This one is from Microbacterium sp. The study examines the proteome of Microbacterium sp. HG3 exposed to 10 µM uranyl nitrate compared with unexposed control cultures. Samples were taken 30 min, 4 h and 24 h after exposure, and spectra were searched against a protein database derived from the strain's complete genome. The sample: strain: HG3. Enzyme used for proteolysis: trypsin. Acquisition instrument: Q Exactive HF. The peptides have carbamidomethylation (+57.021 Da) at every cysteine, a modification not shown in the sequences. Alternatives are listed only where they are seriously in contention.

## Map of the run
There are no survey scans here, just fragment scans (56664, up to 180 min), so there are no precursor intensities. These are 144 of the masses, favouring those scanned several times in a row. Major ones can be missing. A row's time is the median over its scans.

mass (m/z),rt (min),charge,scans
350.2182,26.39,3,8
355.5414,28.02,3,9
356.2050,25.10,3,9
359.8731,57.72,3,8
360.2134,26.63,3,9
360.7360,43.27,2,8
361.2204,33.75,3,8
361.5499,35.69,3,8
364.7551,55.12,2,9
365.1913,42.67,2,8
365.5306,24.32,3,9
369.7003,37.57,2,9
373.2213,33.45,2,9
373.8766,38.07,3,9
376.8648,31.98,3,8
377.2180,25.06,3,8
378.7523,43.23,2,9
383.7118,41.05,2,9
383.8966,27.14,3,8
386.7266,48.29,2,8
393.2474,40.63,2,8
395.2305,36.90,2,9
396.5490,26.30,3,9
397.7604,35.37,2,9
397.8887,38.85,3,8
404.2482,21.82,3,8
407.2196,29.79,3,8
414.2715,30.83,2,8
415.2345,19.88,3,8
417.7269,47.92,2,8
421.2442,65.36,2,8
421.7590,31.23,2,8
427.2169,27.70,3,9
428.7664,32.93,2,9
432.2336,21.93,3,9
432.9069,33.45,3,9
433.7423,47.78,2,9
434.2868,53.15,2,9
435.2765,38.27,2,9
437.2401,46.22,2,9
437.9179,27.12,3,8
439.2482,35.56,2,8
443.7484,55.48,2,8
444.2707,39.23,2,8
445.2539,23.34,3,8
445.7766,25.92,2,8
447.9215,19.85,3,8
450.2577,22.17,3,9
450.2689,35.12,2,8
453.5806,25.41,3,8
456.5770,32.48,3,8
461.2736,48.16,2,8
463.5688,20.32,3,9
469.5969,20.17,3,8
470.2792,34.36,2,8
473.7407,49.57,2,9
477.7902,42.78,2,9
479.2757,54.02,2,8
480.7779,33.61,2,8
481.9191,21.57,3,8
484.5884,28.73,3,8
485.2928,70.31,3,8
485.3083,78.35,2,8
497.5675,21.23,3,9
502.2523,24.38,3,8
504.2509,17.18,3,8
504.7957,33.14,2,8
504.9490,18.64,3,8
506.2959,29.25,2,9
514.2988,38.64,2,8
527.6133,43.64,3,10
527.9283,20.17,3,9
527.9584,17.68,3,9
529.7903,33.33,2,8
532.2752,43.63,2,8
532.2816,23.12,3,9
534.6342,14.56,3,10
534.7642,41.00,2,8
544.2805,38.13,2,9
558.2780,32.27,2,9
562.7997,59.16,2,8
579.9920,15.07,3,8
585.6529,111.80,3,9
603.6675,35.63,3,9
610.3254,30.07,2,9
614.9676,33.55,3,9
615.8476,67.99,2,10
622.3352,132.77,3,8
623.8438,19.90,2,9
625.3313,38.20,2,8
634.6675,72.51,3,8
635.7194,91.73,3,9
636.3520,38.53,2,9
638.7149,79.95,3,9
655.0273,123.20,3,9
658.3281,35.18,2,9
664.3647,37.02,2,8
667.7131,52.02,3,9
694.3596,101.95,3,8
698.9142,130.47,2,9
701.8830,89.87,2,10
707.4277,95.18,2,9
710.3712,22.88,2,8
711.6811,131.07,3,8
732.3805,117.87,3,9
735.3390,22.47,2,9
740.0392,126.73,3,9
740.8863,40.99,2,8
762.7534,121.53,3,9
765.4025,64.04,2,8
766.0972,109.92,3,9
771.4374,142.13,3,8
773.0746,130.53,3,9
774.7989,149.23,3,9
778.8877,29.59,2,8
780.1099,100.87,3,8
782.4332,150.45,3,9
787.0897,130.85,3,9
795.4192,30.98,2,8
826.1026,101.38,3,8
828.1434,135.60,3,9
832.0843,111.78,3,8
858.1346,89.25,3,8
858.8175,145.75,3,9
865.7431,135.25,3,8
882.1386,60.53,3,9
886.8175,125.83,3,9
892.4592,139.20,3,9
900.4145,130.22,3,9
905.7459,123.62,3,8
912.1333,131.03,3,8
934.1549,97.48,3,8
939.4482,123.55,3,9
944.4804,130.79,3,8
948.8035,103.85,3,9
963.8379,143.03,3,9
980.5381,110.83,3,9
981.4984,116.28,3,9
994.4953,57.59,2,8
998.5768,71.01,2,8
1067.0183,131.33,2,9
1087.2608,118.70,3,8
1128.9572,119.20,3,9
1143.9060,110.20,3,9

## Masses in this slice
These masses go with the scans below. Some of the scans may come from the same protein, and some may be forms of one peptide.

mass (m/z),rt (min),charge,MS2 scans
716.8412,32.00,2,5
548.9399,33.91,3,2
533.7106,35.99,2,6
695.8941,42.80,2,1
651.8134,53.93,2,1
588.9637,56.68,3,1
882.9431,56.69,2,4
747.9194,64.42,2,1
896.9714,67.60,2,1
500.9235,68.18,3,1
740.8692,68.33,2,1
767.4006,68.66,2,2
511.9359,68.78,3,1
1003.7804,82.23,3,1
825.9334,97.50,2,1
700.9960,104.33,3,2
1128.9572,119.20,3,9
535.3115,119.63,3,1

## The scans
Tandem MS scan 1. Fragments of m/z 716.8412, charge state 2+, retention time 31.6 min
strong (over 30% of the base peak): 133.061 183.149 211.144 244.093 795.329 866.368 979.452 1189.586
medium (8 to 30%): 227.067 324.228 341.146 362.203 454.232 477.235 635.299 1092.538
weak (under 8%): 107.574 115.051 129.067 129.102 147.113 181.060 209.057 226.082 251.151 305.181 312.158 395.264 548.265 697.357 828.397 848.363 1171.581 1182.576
Potential peptides:
1. DQPLIACSADGSAK - 99%
Peak labels:
y1-H2O 129.10
y1 147.11
int(PL-CO) 183.15
int(PL) 211.14
b2-H2O 226.08
b2-NH3 227.07
b2 244.09
y3 305.18
int(PLI) 324.23
b3 341.15
y4 362.20
int(PLIA) 395.26
b4 454.23
y5 477.24
y6 548.27
y7 635.30
y8 795.33
y9-H2O 848.36
y9 866.37
y10 979.45
y11 1092.54
y12-H2O 1171.58
y12 1189.59

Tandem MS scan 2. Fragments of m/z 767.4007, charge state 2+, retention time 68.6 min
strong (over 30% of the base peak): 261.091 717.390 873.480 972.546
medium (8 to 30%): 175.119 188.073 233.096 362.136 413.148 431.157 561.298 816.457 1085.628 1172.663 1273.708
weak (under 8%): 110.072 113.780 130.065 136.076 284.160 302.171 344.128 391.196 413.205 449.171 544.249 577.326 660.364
Potential peptides:
1. METSIVGVGVGITDR - 99%
Protein: Ribosome hibernation promoting factor (raiA, A0AAD3X458, Microbacterium maritypicum)
Peak labels:
y1 175.12
a2 233.10
b2 261.09
int(TSI-H2O) 284.16
int(TSI) 302.17
b3-H2O 344.13
b3 362.14
y3 391.20
b4-H2O 431.16
b4 449.17
b5-H2O 544.25
y5 561.30
y6 660.36
y7 717.39
y8 816.46
y9 873.48
y10 972.55
y11 1085.63
y12 1172.66
y13 1273.71

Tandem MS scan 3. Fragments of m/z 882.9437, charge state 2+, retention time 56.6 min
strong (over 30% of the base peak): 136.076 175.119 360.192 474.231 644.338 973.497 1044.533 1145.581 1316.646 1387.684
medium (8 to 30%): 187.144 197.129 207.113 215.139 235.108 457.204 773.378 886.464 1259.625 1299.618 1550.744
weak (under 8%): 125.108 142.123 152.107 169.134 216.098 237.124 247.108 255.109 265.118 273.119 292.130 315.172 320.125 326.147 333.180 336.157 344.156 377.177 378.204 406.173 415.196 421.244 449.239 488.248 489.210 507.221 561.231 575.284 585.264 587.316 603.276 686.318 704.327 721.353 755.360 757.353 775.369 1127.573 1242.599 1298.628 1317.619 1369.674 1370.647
Potential peptides:
1. LTYAGNTASLEGLPSDR - 99%
Peak labels:
imm(Y) 136.08
y1 175.12
a2 187.14
b2-H2O 197.13
int(YA-CO) 207.11
b2 215.14
int(NT) 216.10
int(YA) 235.11
int(TY-CO) 237.12
int(TY-H2O) 247.11
int(TY) 265.12
y2-NH3 273.12
int(YAG) 292.13
int(TYA) 336.16
int(AGNT) 344.16
b3-H2O 360.19
y3 377.18
b3 378.20
int(YAGN) 406.17
a4 421.24
b4 449.24
y4-NH3 457.20
y4 474.23
b5-H2O 488.25
y5 587.32
b6-NH3 603.28
y6 644.34
b7-NH3 704.33
b7 721.35
y7 773.38
b8-NH3 775.37
y8 886.46
y9 973.50
y10 1044.53
y11-H2O 1127.57
y11 1145.58
y12-NH3 1242.60
y12 1259.63
y13-H2O 1298.63
y13-NH3 1299.62
y13 1316.65
y14-H2O 1369.67
y14-NH3 1370.65
y14 1387.68
y15 1550.74

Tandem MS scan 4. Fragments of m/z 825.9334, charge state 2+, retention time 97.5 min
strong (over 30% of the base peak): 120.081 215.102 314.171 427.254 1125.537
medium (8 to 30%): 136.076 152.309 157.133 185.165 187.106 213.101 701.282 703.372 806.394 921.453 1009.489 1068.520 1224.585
Potential peptides:
1. DVVLVGFSMGTGELAR - 90%
Protein: Alpha/beta hydrolase (F6W70_11265, A0AAD3ZXG1, Microbacterium maritypicum)
Peak labels:
imm(F) 120.08
a2 187.11
b2 215.10
b3 314.17
b4 427.25
y7 703.37
y9 921.45
y10 1068.52
y11 1125.54
y12 1224.59

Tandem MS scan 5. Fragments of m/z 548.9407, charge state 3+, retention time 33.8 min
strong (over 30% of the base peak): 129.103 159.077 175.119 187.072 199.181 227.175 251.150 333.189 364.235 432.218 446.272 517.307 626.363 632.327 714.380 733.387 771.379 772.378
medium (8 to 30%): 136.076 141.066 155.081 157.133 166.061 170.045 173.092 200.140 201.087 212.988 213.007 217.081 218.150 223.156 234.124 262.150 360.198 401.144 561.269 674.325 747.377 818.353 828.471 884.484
Potential peptides:
1. LHLGADGTM[Oxidation]TDALASR - 99%
Peak labels:
y1 175.12
a2 223.16
b2 251.15
y2 262.15
y3 333.19
b3 364.24
y4 446.27
y5 517.31
y6 632.33
y7 733.39
b8-H2O 747.38

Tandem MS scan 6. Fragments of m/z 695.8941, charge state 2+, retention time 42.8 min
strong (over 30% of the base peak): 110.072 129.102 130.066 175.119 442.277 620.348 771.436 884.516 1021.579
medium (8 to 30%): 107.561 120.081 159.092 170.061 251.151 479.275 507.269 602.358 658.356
Potential peptides:
1. AGLGAHLITDAPVR - 90%
Peak labels:
imm(H) 110.07
y1 175.12
int(HL) 251.15
y4 442.28
a6 479.28
b6 507.27
b7 620.35
y6 658.36
y7 771.44
y8 884.52
y9 1021.58

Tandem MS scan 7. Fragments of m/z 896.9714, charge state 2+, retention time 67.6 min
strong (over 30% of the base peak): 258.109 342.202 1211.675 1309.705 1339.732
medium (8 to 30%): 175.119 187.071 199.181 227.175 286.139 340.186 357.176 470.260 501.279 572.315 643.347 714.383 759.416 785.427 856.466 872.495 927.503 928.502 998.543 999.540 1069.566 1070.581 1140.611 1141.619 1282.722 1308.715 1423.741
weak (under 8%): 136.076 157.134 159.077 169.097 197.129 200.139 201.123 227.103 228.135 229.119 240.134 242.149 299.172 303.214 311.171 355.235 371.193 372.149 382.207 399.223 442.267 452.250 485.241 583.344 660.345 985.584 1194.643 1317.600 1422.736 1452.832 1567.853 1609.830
Potential peptides:
1. DAALNPAAAAAAAAAAPASAR - 99%
Peak labels:
a2 159.08
y1 175.12
b2 187.07
int(PAA) 240.13
b3 258.11
int(ALN) 299.17
int(PAAA) 311.17
b4 371.19
int(PAAAA) 382.21
b5 485.24
y5 501.28
y6 572.32
y7 643.35
y8 714.38
y18-H2O++ 759.42
y9 785.43
y10 856.47
y11 927.50
y11 13C 928.50
y12 998.54
y12 13C 999.54
y13 1069.57
y14 1140.61
y16 1308.72
y17 1422.74
Another precursor seems to contribute: LIDLGAPEIIVNNEKR (2+), giving b2 227.18, y2 303.21, b3 342.20, b6 583.34, y5 660.35, y7 872.50, y8 985.58, y10 1211.68, y12 1339.73, y14 1567.85

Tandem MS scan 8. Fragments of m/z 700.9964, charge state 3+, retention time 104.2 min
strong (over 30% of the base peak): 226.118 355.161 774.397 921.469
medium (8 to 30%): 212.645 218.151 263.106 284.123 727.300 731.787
Potential peptides:
1. DDNPEGVPQEVFDGIEAAAK - 60%
Protein: Alpha/beta hydrolase (F6W70_11265, A0AAD3ZXG1, Microbacterium maritypicum), if the peptide is right
Peak labels:
y2 218.15
int(PQ) 226.12
int(PEG) 284.12
int(PQE) 355.16
b7 727.30
y8 774.40
y9 921.47

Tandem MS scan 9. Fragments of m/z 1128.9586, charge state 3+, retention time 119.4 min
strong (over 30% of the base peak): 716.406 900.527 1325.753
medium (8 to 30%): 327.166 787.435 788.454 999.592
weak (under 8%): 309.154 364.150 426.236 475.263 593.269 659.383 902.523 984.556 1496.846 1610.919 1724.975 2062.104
Potential peptides:
1. VAGTSEFVTAIQLDTKLDGIPTQVLAGALTQAR - 60%
Peak labels:
int(PTQ-H2O) 309.15
int(PTQ) 327.17
int(SEF) 364.15
int(PTQV) 426.24
y4 475.26
y6 659.38
y7 716.41
y8 787.44
y9 900.53
y10 999.59
y13 1325.75

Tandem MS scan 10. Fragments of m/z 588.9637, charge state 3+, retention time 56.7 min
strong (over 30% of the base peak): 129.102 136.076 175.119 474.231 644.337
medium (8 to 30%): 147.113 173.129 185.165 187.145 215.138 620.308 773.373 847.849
The same neutral mass as scan 3, at another charge and at about the same time. The peaks in common include that scan's b2, y1, y4, y6 and y7.
Potential peptides:
1. LTYAGNTASLEGLPSDR - 90%
Peak labels:
imm(Y) 136.08
y1 175.12
a2 187.15
b2 215.14
y4 474.23
b6 620.31
y6 644.34
y7 773.37

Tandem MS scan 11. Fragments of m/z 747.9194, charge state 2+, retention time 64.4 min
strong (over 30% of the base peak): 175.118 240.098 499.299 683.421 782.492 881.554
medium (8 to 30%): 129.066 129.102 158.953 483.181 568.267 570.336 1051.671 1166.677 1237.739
Potential peptides:
1. EQADGIVVLAPQVR - 99%
Peak labels:
y1 175.12
b2-H2O 240.10
b5-H2O 483.18
y4 499.30
y5 570.34
y6 683.42
y7 782.49
y8 881.55
y10 1051.67
y11 1166.68
y12 1237.74

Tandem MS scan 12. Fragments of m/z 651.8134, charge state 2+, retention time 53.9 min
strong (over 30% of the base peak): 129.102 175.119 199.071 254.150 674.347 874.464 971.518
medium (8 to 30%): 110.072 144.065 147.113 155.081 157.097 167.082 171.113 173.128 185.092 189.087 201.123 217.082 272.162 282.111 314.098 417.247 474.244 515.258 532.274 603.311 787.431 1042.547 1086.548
Potential peptides:
1. DTDPSLAADLER - 99%
Peak labels:
int(PS-CO) 157.10
int(PS-H2O) 167.08
int(SL-CO) 173.13
y1 175.12
int(PS) 185.09
a2 189.09
b2-H2O 199.07
int(SL) 201.12
b2 217.08
int(SLA-H2O) 254.15
int(SLA) 272.16
b3-H2O 314.10
y3 417.25
y4 532.27
y5 603.31
y6 674.35
y7 787.43
y8 874.46
y9 971.52
y10 1086.55

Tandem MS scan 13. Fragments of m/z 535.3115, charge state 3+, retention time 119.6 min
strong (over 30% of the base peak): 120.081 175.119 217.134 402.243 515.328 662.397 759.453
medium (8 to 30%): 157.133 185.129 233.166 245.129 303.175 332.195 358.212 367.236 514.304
Potential peptides:
1. LAFLASLEPFLVQR - 99%
Protein: Alpha/beta hydrolase (F6W70_11265, A0AAD3ZXG1, Microbacterium maritypicum)
Peak labels:
imm(F) 120.08
a2 157.13
y1 175.12
b2 185.13
int(PF-CO) 217.13
int(PF) 245.13
y2 303.18
b3 332.20
int(PFL) 358.21
y3 402.24
y4 515.33
y5 662.40
y6 759.45

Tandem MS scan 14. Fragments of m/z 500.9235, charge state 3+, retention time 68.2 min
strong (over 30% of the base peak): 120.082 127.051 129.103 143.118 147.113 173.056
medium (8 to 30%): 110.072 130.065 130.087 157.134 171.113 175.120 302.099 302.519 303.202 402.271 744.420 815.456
Potential peptides:
1. GDGDEVLANDLVGVK - 90%
Peak labels:
y1-H2O 129.10
y1-NH3 130.09
y1 147.11
b2 173.06
int(GDE) 302.10
y3 303.20
y4 402.27
y7 744.42
y8 815.46

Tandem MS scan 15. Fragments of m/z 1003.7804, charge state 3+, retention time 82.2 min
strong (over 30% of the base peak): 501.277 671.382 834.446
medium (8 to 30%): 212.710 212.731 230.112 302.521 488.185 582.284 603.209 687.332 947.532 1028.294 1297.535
Potential peptides:
1. GVGDSTAVTCYDAPQM[Oxidation]DDYLYGIPSAAR - 60%
Peak labels:
int(SAA) 230.11
y5 501.28
int(PQM[Oxidation]DD) 603.21
y7 671.38
b8 687.33
y8 834.45
y9 947.53
b13 1297.54

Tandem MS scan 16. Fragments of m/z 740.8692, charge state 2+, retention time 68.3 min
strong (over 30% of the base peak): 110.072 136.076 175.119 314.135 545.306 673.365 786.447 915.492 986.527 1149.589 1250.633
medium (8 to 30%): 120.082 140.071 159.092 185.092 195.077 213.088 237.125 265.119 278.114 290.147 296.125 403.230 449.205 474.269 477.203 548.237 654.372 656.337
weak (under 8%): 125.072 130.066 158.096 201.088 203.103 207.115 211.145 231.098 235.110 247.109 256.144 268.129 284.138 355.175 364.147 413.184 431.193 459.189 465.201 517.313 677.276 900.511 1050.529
Potential peptides:
1. ETTYAELQAAIDR - 99%
Peak labels:
imm(Y) 136.08
y1 175.12
int(AE) 201.09
a2 203.10
int(YA-CO) 207.12
b2-H2O 213.09
b2 231.10
int(YA) 235.11
int(TY-CO) 237.13
int(TY-H2O) 247.11
int(TY) 265.12
y2 290.15
b3-H2O 314.14
y3 403.23
int(TYAE) 465.20
y4 474.27
b4-H2O 477.20
y5 545.31
b5-H2O 548.24
y6-NH3 656.34
y6 673.37
b6-H2O 677.28
y7 786.45
y8 915.49
y9 986.53
y10 1149.59
y11 1250.63

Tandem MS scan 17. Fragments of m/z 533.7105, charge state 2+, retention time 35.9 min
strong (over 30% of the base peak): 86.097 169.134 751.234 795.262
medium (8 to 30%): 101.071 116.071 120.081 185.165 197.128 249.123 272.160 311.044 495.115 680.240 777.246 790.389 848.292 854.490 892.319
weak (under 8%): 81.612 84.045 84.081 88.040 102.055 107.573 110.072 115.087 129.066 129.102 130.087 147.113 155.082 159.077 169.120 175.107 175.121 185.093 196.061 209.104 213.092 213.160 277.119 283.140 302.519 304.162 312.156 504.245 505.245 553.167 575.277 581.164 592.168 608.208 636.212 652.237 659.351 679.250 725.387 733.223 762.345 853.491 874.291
Potential peptides: no reliable match

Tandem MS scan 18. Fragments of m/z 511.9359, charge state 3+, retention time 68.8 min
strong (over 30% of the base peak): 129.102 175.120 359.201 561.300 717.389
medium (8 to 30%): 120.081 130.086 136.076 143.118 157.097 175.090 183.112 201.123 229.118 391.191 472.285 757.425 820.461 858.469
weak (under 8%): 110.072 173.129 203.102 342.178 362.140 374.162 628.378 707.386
Same neutral mass as scan 2, at another charge and at about the same time. Shared peaks include scan 2's b3, y1, y3, y5 and y7.
Potential peptides:
1. METSIVGVGVGITDR - 90%
Protein: Ribosome hibernation promoting factor (raiA, A0AAD3X458, Microbacterium maritypicum)
Peak labels:
y1 175.12
y7++ 359.20
b3 362.14
y3-NH3 374.16
y3 391.19
y5 561.30
y7 717.39

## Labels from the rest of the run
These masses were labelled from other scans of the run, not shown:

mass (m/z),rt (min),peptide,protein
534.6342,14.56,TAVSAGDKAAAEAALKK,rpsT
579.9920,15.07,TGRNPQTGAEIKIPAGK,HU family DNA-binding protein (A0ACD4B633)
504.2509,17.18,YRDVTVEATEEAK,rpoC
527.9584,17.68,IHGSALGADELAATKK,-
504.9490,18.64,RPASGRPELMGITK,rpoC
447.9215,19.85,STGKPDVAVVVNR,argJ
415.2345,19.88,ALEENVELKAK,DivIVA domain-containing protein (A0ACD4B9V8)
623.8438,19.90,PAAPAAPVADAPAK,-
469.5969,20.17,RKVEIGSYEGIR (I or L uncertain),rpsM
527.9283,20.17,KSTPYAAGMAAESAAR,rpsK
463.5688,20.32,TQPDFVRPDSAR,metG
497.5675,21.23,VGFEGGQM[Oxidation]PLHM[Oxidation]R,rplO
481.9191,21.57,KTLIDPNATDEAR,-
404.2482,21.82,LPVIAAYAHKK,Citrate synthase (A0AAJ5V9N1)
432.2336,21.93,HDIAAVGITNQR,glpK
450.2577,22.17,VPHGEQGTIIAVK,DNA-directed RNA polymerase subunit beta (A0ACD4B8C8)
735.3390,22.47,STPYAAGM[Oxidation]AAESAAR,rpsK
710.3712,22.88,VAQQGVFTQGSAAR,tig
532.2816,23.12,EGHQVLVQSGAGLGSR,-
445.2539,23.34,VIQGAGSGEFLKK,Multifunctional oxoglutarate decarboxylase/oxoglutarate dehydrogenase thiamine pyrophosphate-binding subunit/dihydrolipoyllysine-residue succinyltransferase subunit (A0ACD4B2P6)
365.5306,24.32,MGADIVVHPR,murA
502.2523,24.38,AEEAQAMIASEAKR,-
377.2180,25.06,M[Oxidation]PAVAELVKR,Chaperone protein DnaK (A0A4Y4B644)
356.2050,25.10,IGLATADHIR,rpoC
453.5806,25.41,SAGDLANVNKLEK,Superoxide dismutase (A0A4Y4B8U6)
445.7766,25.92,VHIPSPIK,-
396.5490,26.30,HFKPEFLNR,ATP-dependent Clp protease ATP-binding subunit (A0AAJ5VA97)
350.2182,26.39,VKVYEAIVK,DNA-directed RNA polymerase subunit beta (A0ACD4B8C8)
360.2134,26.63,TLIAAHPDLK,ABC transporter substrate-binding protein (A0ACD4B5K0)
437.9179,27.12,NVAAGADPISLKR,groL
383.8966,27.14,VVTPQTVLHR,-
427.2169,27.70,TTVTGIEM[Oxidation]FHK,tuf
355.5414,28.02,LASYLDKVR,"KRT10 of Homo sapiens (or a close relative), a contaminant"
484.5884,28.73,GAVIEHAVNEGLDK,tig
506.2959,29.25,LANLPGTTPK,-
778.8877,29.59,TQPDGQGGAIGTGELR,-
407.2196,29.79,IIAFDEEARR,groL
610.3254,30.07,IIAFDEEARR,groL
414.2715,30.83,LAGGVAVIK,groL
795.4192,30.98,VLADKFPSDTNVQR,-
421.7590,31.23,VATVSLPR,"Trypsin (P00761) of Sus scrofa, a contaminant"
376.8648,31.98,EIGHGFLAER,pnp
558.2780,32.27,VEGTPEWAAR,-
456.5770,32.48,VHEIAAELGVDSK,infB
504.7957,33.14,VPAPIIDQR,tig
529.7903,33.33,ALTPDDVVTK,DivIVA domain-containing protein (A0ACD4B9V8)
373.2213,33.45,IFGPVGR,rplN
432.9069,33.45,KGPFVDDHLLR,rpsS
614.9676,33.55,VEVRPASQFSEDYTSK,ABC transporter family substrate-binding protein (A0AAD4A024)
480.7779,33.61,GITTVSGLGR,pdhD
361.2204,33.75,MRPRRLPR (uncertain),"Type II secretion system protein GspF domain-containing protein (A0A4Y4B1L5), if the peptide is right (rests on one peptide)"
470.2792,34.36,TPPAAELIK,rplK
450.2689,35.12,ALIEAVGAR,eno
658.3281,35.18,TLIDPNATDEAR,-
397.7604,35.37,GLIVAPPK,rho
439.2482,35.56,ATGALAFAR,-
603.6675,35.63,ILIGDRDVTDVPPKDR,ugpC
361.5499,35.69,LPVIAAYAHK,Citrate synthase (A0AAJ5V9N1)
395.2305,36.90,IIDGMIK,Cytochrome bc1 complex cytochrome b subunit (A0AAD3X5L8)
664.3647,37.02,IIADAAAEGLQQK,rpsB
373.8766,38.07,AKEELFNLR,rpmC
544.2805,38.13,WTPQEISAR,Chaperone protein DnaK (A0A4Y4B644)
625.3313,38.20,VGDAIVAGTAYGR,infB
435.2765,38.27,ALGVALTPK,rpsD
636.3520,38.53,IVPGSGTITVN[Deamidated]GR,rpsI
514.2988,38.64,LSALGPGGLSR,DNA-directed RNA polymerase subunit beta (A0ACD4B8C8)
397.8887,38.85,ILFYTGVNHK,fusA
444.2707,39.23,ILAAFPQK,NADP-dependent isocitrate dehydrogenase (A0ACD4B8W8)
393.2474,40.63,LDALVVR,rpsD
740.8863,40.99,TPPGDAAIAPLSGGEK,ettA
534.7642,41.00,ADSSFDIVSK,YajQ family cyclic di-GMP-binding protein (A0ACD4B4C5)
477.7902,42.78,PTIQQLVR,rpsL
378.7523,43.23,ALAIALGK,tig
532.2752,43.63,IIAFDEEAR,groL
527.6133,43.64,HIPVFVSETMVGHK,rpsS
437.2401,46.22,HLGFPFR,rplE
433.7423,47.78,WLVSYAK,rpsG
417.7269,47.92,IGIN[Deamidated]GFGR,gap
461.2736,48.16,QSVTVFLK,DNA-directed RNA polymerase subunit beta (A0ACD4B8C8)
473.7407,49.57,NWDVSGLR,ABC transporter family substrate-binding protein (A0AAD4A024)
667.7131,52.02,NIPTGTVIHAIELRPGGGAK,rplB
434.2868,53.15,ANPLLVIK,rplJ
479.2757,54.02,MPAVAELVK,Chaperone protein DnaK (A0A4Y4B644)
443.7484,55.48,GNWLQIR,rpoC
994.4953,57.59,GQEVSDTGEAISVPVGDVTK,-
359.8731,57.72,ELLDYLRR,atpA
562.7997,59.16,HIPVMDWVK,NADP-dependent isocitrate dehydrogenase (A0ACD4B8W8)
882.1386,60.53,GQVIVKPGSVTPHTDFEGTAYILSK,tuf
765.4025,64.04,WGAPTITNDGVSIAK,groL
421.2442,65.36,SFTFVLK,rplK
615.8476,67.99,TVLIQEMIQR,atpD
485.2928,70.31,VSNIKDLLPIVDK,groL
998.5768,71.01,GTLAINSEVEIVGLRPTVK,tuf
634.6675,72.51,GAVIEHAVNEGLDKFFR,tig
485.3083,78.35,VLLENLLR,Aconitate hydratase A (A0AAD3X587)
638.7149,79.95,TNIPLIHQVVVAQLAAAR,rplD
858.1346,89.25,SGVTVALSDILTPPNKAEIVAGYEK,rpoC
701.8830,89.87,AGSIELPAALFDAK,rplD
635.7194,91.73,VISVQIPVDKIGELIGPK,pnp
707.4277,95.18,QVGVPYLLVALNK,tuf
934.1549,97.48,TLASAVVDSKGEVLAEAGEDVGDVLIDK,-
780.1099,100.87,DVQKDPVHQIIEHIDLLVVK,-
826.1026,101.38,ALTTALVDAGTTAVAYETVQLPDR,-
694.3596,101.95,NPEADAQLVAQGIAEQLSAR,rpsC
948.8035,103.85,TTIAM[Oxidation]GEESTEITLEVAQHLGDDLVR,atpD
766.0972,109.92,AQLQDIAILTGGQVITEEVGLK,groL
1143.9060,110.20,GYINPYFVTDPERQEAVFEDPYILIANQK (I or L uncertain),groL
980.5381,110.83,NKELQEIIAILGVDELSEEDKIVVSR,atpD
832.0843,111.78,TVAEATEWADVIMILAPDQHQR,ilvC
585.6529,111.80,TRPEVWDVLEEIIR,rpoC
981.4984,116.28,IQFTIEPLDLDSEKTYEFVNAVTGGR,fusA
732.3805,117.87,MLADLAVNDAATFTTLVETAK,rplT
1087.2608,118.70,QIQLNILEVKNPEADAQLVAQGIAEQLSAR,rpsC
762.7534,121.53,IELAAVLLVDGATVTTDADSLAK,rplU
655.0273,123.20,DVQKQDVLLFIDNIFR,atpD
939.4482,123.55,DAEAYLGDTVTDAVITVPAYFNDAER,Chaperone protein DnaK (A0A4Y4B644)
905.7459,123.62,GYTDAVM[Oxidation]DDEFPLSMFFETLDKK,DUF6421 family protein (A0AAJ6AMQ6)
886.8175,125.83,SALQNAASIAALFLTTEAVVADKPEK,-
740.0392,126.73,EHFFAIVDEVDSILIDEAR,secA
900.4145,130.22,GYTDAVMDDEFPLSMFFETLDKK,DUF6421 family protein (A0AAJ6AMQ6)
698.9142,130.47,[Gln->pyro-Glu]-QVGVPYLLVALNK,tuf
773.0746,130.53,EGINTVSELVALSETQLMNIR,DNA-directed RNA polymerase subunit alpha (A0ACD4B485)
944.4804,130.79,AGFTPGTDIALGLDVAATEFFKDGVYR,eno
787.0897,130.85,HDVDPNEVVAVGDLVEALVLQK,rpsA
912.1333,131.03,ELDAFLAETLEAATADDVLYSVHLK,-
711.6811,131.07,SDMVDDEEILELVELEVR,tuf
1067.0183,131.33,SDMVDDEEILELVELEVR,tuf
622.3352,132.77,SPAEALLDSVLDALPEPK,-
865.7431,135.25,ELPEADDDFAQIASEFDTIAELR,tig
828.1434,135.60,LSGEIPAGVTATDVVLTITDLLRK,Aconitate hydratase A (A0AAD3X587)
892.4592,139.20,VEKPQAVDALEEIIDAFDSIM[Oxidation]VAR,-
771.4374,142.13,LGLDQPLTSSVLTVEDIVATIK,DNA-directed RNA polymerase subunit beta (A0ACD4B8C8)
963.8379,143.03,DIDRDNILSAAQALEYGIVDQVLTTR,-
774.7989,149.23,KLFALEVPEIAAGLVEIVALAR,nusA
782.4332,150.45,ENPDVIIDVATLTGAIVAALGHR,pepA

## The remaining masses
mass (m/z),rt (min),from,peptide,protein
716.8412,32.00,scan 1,DQPLIACSADGSAK,-
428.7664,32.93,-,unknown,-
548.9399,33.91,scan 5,LHLGADGTM[Oxidation]TDALASR,-
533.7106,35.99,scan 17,unknown,-
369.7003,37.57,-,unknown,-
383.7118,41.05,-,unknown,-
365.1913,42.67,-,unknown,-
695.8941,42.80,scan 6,AGLGAHLITDAPVR,-
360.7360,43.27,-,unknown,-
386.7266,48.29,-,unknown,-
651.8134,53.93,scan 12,DTDPSLAADLER,-
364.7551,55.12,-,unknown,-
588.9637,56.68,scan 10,LTYAGNTASLEGLPSDR,-
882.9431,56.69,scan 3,LTYAGNTASLEGLPSDR,-
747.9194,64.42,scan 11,EQADGIVVLAPQVR,-
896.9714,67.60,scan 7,DAALNPAAAAAAAAAAPASAR,-
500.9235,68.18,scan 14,GDGDEVLANDLVGVK,-
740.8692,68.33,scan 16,ETTYAELQAAIDR,-
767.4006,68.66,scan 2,METSIVGVGVGITDR,raiA
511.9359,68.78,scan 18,METSIVGVGVGITDR,raiA
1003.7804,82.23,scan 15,GVGDSTAVTCYDAPQM[Oxidation]DDYLYGIPSAAR (uncertain),-
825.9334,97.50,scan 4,DVVLVGFSMGTGELAR,Alpha/beta hydrolase (A0AAD3ZXG1)
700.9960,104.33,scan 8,DDNPEGVPQEVFDGIEAAAK (uncertain),"Alpha/beta hydrolase (A0AAD3ZXG1), if the peptide is right"
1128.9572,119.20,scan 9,VAGTSEFVTAIQLDTKLDGIPTQVLAGALTQAR (uncertain),-
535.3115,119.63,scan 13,LAFLASLEPFLVQR,Alpha/beta hydrolase (A0AAD3ZXG1)
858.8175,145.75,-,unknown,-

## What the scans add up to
- Scans 4 and 13: 2 peptides of Alpha/beta hydrolase (F6W70_11265, A0AAD3ZXG1, Microbacterium maritypicum). These scans cover residues 92-107 and 120-133 of its 280 residues. Scan 8 may belong here too.